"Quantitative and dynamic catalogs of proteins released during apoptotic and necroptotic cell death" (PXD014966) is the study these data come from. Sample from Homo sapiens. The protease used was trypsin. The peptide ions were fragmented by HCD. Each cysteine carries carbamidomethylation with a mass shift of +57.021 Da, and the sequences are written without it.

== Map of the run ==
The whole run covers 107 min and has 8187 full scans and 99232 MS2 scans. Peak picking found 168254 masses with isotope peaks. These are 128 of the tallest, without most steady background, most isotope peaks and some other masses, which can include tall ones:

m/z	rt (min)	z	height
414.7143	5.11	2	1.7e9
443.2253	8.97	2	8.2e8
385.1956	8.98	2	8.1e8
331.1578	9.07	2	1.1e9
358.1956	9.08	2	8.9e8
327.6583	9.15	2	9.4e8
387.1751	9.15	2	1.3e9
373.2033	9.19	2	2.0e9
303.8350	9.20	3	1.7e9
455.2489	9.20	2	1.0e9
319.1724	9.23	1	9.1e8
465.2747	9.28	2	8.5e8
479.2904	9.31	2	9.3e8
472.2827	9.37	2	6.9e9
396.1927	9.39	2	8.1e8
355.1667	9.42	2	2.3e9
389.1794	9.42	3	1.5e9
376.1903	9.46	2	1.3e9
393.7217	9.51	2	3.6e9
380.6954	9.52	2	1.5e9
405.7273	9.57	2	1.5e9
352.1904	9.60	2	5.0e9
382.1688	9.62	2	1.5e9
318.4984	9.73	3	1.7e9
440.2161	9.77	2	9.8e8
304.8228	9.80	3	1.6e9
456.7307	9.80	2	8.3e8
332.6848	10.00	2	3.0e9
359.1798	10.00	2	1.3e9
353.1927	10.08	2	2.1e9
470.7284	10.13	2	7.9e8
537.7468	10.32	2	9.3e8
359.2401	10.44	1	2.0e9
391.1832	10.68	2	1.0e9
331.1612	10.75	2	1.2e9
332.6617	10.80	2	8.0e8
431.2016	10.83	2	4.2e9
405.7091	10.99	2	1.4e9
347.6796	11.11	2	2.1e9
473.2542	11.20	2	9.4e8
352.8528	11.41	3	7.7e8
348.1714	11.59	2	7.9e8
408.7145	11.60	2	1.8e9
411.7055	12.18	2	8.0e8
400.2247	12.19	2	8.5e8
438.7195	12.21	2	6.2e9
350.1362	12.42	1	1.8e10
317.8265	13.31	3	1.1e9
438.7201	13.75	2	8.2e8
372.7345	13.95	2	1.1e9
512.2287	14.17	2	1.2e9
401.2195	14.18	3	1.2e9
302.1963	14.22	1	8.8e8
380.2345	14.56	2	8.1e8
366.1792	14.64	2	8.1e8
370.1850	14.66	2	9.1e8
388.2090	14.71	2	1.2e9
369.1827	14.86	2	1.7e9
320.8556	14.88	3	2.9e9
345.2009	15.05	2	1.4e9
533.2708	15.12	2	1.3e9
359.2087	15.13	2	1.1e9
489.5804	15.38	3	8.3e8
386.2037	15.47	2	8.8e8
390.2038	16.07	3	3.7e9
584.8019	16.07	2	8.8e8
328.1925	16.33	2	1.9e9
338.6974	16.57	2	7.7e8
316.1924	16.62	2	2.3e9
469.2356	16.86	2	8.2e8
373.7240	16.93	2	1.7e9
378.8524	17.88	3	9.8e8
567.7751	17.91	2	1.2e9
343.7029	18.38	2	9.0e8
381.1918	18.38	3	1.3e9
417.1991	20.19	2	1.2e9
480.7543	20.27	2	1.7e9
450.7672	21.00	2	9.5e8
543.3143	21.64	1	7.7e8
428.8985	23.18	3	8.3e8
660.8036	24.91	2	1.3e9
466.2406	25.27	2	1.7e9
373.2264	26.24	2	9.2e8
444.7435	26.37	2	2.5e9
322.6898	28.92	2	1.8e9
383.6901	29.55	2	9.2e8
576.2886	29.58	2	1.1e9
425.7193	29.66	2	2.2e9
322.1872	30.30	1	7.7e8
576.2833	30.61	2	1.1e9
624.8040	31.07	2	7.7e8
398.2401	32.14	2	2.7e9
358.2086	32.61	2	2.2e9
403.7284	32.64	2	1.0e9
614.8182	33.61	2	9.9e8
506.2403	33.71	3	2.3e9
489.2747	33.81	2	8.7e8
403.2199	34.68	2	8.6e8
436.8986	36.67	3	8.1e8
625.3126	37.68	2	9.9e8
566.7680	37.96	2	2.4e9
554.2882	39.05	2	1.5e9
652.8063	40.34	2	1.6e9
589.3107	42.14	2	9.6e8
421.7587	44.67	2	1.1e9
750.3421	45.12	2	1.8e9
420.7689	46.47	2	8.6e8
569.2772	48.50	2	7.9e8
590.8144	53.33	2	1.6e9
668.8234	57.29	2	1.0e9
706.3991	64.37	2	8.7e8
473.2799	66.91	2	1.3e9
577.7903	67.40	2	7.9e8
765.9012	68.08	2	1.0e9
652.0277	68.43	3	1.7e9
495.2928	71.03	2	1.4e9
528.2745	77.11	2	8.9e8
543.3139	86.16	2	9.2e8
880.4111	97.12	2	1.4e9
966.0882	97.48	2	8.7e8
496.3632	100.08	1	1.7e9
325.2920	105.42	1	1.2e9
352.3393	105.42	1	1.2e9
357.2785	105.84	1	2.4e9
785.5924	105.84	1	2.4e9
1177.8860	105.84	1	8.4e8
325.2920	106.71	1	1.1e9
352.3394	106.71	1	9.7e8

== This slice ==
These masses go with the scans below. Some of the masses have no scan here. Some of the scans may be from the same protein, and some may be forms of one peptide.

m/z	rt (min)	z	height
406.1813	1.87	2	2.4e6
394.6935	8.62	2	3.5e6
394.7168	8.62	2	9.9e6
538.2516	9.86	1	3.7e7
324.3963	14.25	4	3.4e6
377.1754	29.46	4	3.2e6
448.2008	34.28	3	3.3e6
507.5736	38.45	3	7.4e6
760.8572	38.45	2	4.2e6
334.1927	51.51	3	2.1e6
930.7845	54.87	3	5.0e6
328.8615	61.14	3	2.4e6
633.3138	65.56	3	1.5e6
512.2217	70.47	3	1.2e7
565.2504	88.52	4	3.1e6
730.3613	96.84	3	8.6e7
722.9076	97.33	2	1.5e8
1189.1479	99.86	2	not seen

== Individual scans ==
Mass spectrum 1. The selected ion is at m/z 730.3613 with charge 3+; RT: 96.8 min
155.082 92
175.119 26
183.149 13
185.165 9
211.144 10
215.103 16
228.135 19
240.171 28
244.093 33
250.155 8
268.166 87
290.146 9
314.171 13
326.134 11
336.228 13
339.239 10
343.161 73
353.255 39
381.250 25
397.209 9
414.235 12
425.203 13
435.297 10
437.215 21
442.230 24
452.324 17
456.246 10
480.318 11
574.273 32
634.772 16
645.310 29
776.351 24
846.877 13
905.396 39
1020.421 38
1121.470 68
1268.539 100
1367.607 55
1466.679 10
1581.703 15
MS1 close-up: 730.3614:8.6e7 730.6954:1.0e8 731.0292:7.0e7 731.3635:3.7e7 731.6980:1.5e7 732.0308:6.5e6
Peptide: GPLLVQDVVFTDEMAHFDR
Est. probability: 0.99
Other possibilities: nothing close
Source protein: Catalase (CAT, P04040)
Assigned peaks: 175.12 is y1; 290.15 is y2; 437.22 is y3; 574.27 is y4; 645.31 is y5; 776.35 is y6; 905.40 is y7; 1020.42 is y8; 1121.47 is y9; 1268.54 is y10; 634.77 is y10++; 1367.61 is y11; 1466.68 is y12; 1581.70 is y13; 155.08 is b2; 268.17 is b3; 381.25 is b4; 480.32 is b5; 846.88 is y14-NH3++; 250.16 is b3-H2O; 240.17 is a3; 353.26 is a4; 452.32 is a5; 183.15 is PL-CO internal; 211.14 is PL internal; 215.10 is DV internal; 228.14 is VQ internal; 244.09 is QD internal; 314.17 is DVV internal; 343.16 is VQD internal; 442.23 is VQDV internal; 456.25 is LVQD internal

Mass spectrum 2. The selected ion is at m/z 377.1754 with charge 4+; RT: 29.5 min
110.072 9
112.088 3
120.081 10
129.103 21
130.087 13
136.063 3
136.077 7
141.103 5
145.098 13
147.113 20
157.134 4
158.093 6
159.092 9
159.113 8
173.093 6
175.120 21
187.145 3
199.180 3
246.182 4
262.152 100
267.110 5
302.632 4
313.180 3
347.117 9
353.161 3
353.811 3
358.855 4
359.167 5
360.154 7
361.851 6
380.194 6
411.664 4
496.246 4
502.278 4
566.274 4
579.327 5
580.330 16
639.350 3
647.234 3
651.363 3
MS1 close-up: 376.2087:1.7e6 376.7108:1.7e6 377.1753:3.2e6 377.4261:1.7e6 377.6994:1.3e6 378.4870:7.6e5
Peptide: WCPAPDCHHVVK
Est. probability: 0.90
Other possibilities: nothing close
Source protein: E3 ubiquitin-protein ligase ARIH1 (ARIH1, Q9Y4X5)
Assigned peaks: 147.11 is y1; 246.18 is y2; 496.25 is y8++; 347.12 is b2; 129.10 is y1-H2O; 130.09 is y1-NH3; 110.07 is imm(H); 159.09 is imm(W)

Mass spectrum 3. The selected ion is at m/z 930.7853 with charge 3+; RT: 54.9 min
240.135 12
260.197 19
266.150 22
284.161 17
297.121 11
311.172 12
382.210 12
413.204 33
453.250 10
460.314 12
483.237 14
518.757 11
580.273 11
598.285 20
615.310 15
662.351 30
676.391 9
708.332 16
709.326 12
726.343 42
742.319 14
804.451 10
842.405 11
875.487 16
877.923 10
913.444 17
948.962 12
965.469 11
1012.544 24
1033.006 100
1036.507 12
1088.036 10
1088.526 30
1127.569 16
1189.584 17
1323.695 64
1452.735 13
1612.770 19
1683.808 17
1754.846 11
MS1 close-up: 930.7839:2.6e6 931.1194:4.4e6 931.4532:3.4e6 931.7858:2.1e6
Peptide: PSVEGQQPAAAAACEPVDHAQSESILK
Est. probability: 0.99
Other possibilities: nothing close
Source protein: Inverted formin-2 (INF2, Q27J81)
Assigned peaks: 260.20 is y2; 460.31 is y4; 676.39 is y6; 804.45 is y7; 875.49 is y8; 1012.54 is y9; 1127.57 is y10; 1323.70 is y12; 662.35 is y12++; 1452.74 is y13; 1612.77 is y14; 1683.81 is y15; 842.41 is y15++; 1754.85 is y16; 877.92 is y16++; 913.44 is y17++; 948.96 is y18++; 1033.01 is y20++; 1189.58 is y23++; 284.16 is b3; 413.20 is b4; 598.29 is b6; 726.34 is b7; 965.47 is b10; 1036.51 is b11; 1088.04 is y21-H2O++; 1088.53 is y21-NH3++; 266.15 is b3-H2O; 580.27 is b6-H2O; 708.33 is b7-H2O; 240.14 is PAA internal; 311.17 is PAAA internal; 382.21 is PAAAA internal; 453.25 is PAAAAA internal

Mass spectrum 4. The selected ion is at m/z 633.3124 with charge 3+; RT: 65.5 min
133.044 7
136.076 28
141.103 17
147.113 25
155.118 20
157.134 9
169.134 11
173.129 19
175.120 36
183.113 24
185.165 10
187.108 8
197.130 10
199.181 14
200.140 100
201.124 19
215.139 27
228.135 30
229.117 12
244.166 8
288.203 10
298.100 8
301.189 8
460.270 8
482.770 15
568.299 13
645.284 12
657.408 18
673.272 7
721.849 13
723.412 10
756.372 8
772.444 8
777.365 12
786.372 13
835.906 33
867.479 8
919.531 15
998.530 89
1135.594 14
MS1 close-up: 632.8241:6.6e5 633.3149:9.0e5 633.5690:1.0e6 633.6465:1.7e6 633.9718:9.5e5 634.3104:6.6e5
Peptide: NIVEFCHPEDQQLLR
Est. probability: 0.99
Other possibilities: nothing close
Source protein: Aryl hydrocarbon receptor nuclear translocator (ARNT, P27540)
Assigned peaks: 175.12 is y1; 288.20 is y2; 657.41 is y5; 772.44 is y6; 998.53 is y8; 1135.59 is y9; 568.30 is y9++; 721.85 is y11++; 786.37 is y12++; 835.91 is y13++; 228.14 is b2; 777.37 is y12-H2O++; 200.14 is a2; 201.12 is VE-CO internal; 229.12 is VE internal; 298.10 is CH internal; 133.04 is imm(C(cam))

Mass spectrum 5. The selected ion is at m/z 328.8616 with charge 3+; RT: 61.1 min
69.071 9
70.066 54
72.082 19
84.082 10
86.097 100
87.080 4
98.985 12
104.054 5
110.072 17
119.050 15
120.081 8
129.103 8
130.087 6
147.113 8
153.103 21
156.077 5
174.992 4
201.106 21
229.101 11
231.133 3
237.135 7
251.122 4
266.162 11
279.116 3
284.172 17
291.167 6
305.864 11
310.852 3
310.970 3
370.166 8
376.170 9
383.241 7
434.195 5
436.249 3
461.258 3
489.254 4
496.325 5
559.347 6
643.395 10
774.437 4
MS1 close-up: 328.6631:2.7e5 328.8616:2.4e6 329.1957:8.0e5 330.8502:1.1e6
Peptide: IPMFIVHK
Est. probability: 0.99
Other possibilities: nothing close
Source protein: Prolyl endopeptidase (PREP, P48147)
Assigned peaks: 147.11 is y1; 284.17 is y2; 383.24 is y3; 496.33 is y4; 643.40 is y5; 774.44 is y6; 436.25 is y7++; 291.17 is y7+++; 489.25 is b4; 129.10 is y1-H2O; 130.09 is y1-NH3; 266.16 is y2-H2O; 461.26 is a4; 201.11 is PM-CO internal; 229.10 is PM internal; 237.14 is VH internal; 251.12 is MF-CO internal; 279.12 is MF internal; 376.17 is PMF internal; 70.07 is imm(P); 72.08 is imm(V); 84.08 is imm(K-NH3); 86.10 is imm(L/I); 104.05 is imm(M); 110.07 is imm(H); 120.08 is imm(F)

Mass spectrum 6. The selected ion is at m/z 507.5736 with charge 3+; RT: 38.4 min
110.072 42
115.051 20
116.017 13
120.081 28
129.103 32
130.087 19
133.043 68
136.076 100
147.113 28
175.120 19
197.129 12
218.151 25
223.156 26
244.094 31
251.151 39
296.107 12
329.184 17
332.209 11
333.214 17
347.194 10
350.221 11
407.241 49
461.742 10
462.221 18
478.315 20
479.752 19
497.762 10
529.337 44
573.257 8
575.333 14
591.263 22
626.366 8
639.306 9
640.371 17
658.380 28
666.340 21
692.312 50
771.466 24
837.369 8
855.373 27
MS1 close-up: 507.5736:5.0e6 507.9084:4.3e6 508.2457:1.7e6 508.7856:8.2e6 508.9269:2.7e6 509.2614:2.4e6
Peptide: HLVGVCYTEDEAK
Est. probability: 0.99
Other possibilities: nothing close
Source protein: Cytochrome c1, heme protein, mitochondrial (CYC1, P08574)
Assigned peaks: 147.11 is y1; 218.15 is y2; 347.19 is y3; 462.22 is y4; 591.26 is y5; 692.31 is y6; 855.37 is y7; 251.15 is b2; 350.22 is b3; 407.24 is b4; 666.34 is b6; 129.10 is y1-H2O; 130.09 is y1-NH3; 329.18 is y3-H2O; 573.26 is y5-H2O; 837.37 is y7-H2O; 332.21 is b3-H2O; 223.16 is a2; 110.07 is imm(H); 133.04 is imm(C(cam)); 136.08 is imm(Y)

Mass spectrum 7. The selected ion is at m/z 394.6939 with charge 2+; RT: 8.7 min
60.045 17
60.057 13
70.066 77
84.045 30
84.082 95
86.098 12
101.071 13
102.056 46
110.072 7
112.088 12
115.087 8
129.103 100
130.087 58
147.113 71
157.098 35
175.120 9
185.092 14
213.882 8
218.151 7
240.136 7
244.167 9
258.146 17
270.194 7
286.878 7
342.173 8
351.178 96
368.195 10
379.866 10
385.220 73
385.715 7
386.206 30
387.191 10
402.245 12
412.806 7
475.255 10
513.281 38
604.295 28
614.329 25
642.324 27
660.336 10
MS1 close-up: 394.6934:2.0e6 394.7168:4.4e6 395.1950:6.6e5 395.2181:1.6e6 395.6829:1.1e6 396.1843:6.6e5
Peptide: SPEEQAK
Est. probability: 0.95
Other possibilities: nothing close
Source protein: Tetratricopeptide repeat protein 4 (TTC4, O95801)
Assigned peaks: 147.11 is y1; 218.15 is y2; 475.26 is y4; 604.30 is y5; 351.18 is y6++; 185.09 is b2; 129.10 is y1-H2O; 130.09 is y1-NH3; 342.17 is y6-H2O++; 60.05 is a1; 157.10 is a2; 70.07 is imm(P); 84.05 is imm(E-H2O); 84.08 is imm(K-NH3); 101.07 is imm(Q); 102.06 is imm(E)

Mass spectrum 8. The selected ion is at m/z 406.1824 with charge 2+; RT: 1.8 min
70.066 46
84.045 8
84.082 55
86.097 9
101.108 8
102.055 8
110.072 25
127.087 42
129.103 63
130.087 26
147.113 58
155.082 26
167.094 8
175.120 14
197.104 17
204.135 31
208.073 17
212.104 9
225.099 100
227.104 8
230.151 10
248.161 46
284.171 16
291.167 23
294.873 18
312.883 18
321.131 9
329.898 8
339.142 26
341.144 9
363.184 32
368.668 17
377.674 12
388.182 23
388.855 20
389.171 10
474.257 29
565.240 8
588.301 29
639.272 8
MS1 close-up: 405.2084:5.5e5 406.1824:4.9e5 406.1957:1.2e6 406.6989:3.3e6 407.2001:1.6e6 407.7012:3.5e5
Peptide: GPEEDHK
Est. probability: 0.98
Other possibilities: nothing close
Source protein: Ubiquinol-cytochrome c reductase complex assembly factor 2 (UQCC2, Q9BRT2)
Assigned peaks: 147.11 is y1; 284.17 is y2; 377.67 is y6++; 155.08 is b2; 129.10 is y1-H2O; 130.09 is y1-NH3; 639.27 is y5-H2O; 368.67 is y6-H2O++; 127.09 is a2; 70.07 is imm(P); 84.05 is imm(E-H2O); 84.08 is imm(K-NH3); 101.11 is imm(K); 102.06 is imm(E); 110.07 is imm(H)

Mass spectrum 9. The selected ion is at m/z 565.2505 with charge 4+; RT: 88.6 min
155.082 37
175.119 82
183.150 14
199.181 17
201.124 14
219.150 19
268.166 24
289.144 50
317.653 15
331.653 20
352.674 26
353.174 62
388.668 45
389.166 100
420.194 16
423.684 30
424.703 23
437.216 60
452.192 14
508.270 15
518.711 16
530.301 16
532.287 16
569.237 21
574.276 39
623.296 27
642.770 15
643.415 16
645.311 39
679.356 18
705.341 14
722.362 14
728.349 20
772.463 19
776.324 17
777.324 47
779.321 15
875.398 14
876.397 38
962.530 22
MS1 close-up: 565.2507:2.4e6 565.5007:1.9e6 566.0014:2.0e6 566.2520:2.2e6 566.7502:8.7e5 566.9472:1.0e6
Against scan 1, this peptide measures about 68.91 Da heavier. Recurring here: scan 1's b2, b3, y1, y3, y4 and y5.
Peptide: GPLLVQDVVFTDEM(+15.99)AHFDR + an iron(III) ion in place of three protons (+52.911 Da) (site open)
Est. probability: 0.90
Other possibilities: nothing close
Source protein: Catalase (CAT, P04040)
Assigned peaks: 175.12 is y1; 437.22 is y3; 574.28 is y4; 645.31 is y5; 518.71 is y8++; 569.24 is y9++; 642.77 is y10++; 155.08 is b2; 268.17 is b3; 776.32 is b7; 728.35 is y6-CH4SO; 452.19 is y7-H2O++

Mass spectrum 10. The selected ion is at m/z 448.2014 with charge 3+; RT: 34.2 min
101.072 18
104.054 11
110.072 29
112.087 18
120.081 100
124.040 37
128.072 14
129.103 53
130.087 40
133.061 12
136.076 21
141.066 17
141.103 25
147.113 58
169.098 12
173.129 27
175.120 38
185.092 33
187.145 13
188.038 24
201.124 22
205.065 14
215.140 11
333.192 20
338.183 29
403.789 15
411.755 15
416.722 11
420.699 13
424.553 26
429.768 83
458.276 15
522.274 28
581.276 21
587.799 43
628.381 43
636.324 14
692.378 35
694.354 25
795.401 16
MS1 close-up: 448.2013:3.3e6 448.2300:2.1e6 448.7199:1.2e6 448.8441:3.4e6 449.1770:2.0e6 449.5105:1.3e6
Peptide: DPASDQMQHWK
Est. probability: 0.60
Other possibilities: nothing close
Source protein: Catalase (CAT, P04040), if the peptide is right
Assigned peaks: 147.11 is y1; 333.19 is y2; 129.10 is y1-H2O; 130.09 is y1-NH3; 581.28 is y4-NH3; 420.70 is y6-NH3++; 185.09 is a2; 101.07 is imm(Q); 104.05 is imm(M); 110.07 is imm(H)

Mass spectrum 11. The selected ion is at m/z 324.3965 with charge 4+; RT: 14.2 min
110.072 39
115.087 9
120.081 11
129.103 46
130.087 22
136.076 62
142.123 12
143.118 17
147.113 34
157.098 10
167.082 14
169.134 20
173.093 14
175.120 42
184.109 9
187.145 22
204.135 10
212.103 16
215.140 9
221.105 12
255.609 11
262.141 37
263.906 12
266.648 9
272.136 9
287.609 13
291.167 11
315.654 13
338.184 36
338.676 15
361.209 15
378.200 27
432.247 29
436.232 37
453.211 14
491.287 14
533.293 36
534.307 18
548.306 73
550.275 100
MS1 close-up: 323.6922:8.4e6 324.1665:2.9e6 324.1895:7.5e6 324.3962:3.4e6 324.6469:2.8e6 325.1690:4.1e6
Peptide: HM(+15.99)NGYGSHTFK
Est. probability: 0.65
Other possibilities: nothing close
Source protein: Catalase (CAT, P04040), if the peptide is right
Assigned peaks: 147.11 is y1; 266.65 is y4++; 338.68 is y6++; 129.10 is y1-H2O; 130.09 is y1-NH3; 378.20 is y3-NH3; 221.11 is b2-CH4SO; 110.07 is imm(H); 120.08 is imm(F); 136.08 is imm(Y)

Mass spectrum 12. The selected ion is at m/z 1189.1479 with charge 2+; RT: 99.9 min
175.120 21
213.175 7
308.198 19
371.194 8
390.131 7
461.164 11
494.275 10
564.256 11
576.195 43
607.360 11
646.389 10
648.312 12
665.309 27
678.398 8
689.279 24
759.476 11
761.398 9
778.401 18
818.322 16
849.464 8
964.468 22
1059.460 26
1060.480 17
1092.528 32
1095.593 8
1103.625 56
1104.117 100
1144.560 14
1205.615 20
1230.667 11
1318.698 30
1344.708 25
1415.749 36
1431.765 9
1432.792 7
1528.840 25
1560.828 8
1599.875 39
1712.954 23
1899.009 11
Peptide: GNPPLWLALANNLEDIASTLVR
Est. probability: 0.99
Other possibilities: nothing close
Source protein: Rabankyrin-5 (ANKFY1, Q9P2R3)
Assigned peaks: 175.12 is y1; 646.39 is y6; 759.48 is y7; 1230.67 is y11; 1344.71 is y12; 1415.75 is y13; 1528.84 is y14; 1599.88 is y15; 1712.95 is y16; 1103.63 is y20++; 849.46 is b8; 648.31 is b6-NH3; 761.40 is b7-NH3; 308.20 is PPL internal; 494.28 is PPLW internal; 607.36 is PPLWL internal; 678.40 is PPLWLA internal; 1104.12 is y20++ isotope

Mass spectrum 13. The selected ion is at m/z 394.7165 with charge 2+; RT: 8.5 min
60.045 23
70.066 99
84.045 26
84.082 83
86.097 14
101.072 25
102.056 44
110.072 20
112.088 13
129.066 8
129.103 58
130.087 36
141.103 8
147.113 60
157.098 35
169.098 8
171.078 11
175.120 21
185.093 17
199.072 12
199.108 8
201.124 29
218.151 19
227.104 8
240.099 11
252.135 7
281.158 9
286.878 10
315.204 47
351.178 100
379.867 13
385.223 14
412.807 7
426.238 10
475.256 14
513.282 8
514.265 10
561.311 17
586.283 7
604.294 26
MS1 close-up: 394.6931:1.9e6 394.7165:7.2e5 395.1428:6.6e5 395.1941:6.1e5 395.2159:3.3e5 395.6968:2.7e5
Peptide: KEQAQGK
Est. probability: 0.55
Other possibilities: nothing close
Source protein: Teneurin-3 (TENM3, Q9P273), if the peptide is right
Assigned peaks: 147.11 is y1; 129.10 is y1-H2O; 130.09 is y1-NH3; 514.27 is y5-NH3; 84.05 is imm(E-H2O); 84.08 is imm(K-NH3); 101.07 is imm(Q); 102.06 is imm(E)

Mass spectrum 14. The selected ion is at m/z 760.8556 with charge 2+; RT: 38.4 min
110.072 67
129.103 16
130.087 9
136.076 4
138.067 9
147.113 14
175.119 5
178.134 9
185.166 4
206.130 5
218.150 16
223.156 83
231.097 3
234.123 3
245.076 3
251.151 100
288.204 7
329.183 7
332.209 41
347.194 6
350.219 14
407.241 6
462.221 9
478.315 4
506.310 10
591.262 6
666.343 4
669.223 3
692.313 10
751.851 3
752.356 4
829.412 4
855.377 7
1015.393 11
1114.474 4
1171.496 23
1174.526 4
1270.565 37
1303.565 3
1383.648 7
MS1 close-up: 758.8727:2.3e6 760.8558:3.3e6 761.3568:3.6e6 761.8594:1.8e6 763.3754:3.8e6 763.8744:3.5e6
The same neutral mass as scan 6, at another charge and at about the same time. Recurring here: scan 6's b6, y1, y2, y3, y4, y5, y6 and y7.
Peptide: HLVGVCYTEDEAK
Est. probability: 0.99
Other possibilities: nothing close
Source protein: Cytochrome c1, heme protein, mitochondrial (CYC1, P08574)
Assigned peaks: 147.11 is y1; 218.15 is y2; 347.19 is y3; 462.22 is y4; 591.26 is y5; 692.31 is y6; 855.38 is y7; 1114.47 is y9; 1171.50 is y10; 1270.57 is y11; 1383.65 is y12; 251.15 is b2; 350.22 is b3; 407.24 is b4; 506.31 is b5; 666.34 is b6; 829.41 is b7; 1174.53 is b10; 1303.57 is b11; 129.10 is y1-H2O; 130.09 is y1-NH3; 329.18 is y3-H2O; 332.21 is b3-H2O; 223.16 is a2; 478.32 is a5; 751.85 is parent-H2O++; 231.10 is TE internal; 245.08 is ED internal; 110.07 is imm(H); 136.08 is imm(Y); 752.36 is parent-H2O++ isotope

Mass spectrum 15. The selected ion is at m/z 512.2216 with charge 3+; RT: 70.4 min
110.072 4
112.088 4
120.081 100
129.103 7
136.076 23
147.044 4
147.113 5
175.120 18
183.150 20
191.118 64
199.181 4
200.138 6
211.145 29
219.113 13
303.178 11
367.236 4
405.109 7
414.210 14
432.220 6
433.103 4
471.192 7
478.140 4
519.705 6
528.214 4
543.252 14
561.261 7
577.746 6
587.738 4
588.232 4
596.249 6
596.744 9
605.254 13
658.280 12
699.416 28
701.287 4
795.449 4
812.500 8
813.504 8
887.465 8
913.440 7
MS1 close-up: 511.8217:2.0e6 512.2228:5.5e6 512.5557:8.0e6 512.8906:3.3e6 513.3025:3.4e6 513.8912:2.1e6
Peptide: none found

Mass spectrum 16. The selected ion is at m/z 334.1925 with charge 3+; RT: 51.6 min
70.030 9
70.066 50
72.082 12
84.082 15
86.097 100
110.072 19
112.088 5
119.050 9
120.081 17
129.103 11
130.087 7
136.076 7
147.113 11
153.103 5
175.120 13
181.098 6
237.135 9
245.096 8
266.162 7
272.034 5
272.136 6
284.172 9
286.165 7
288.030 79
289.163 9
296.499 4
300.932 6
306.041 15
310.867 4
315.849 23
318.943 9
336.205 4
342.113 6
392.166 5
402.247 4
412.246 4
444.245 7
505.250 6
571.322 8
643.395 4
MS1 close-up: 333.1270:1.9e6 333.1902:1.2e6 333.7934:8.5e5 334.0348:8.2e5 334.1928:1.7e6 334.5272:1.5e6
Compared with scan 5, the neutral mass is about 15.99 Da heavier. Recurring here: scan 5's y1, y2 and y5. Moved by the same mass, divided by the ion's charge: scan 5's b4 to 505.25, y7++ to 444.25, y7+++ to 296.50.
Peptide: IPM(+15.99)FIVHK
Est. probability: 0.99
Other possibilities: nothing close
Source protein: Prolyl endopeptidase (PREP, P48147)
Assigned peaks: 147.11 is y1; 284.17 is y2; 643.40 is y5; 444.25 is y7++; 296.50 is y7+++; 505.25 is b4; 129.10 is y1-H2O; 130.09 is y1-NH3; 266.16 is y2-H2O; 412.25 is y7-CH4SO++; 237.14 is VH internal; 245.10 is PM(+15.99) internal; 392.17 is PM(+15.99)F internal; 70.07 is imm(P); 72.08 is imm(V); 84.08 is imm(K-NH3); 86.10 is imm(L/I); 110.07 is imm(H); 120.08 is imm(F)

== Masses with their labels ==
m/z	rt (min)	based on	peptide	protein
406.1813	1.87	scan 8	GPEEDHK	UQCC2
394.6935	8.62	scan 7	SPEEQAK	TTC4
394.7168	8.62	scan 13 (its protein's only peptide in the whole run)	KEQAQGK (uncertain)	TENM3, if the peptide is right (rests on one peptide)
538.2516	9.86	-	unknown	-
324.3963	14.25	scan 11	HM(+15.99)NGYGSHTFK (uncertain)	CAT, if the peptide is right
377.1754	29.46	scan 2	WCPAPDCHHVVK	ARIH1
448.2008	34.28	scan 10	DPASDQMQHWK (uncertain)	CAT, if the peptide is right
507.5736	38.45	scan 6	HLVGVCYTEDEAK	CYC1
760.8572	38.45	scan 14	HLVGVCYTEDEAK	CYC1
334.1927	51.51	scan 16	IPM(+15.99)FIVHK	PREP
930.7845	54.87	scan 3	PSVEGQQPAAAAACEPVDHAQSESILK	INF2
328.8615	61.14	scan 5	IPMFIVHK	PREP
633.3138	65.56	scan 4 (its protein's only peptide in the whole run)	NIVEFCHPEDQQLLR	ARNT (rests on one peptide)
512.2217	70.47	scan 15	unknown	-
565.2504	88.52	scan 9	GPLLVQDVVFTDEM(+15.99)AHFDR and an iron(III) ion in place of three protons (+52.911 Da), position not fixed by the fragments	CAT
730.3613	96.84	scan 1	GPLLVQDVVFTDEMAHFDR	CAT
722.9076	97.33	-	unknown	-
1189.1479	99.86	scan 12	GNPPLWLALANNLEDIASTLVR	ANKFY1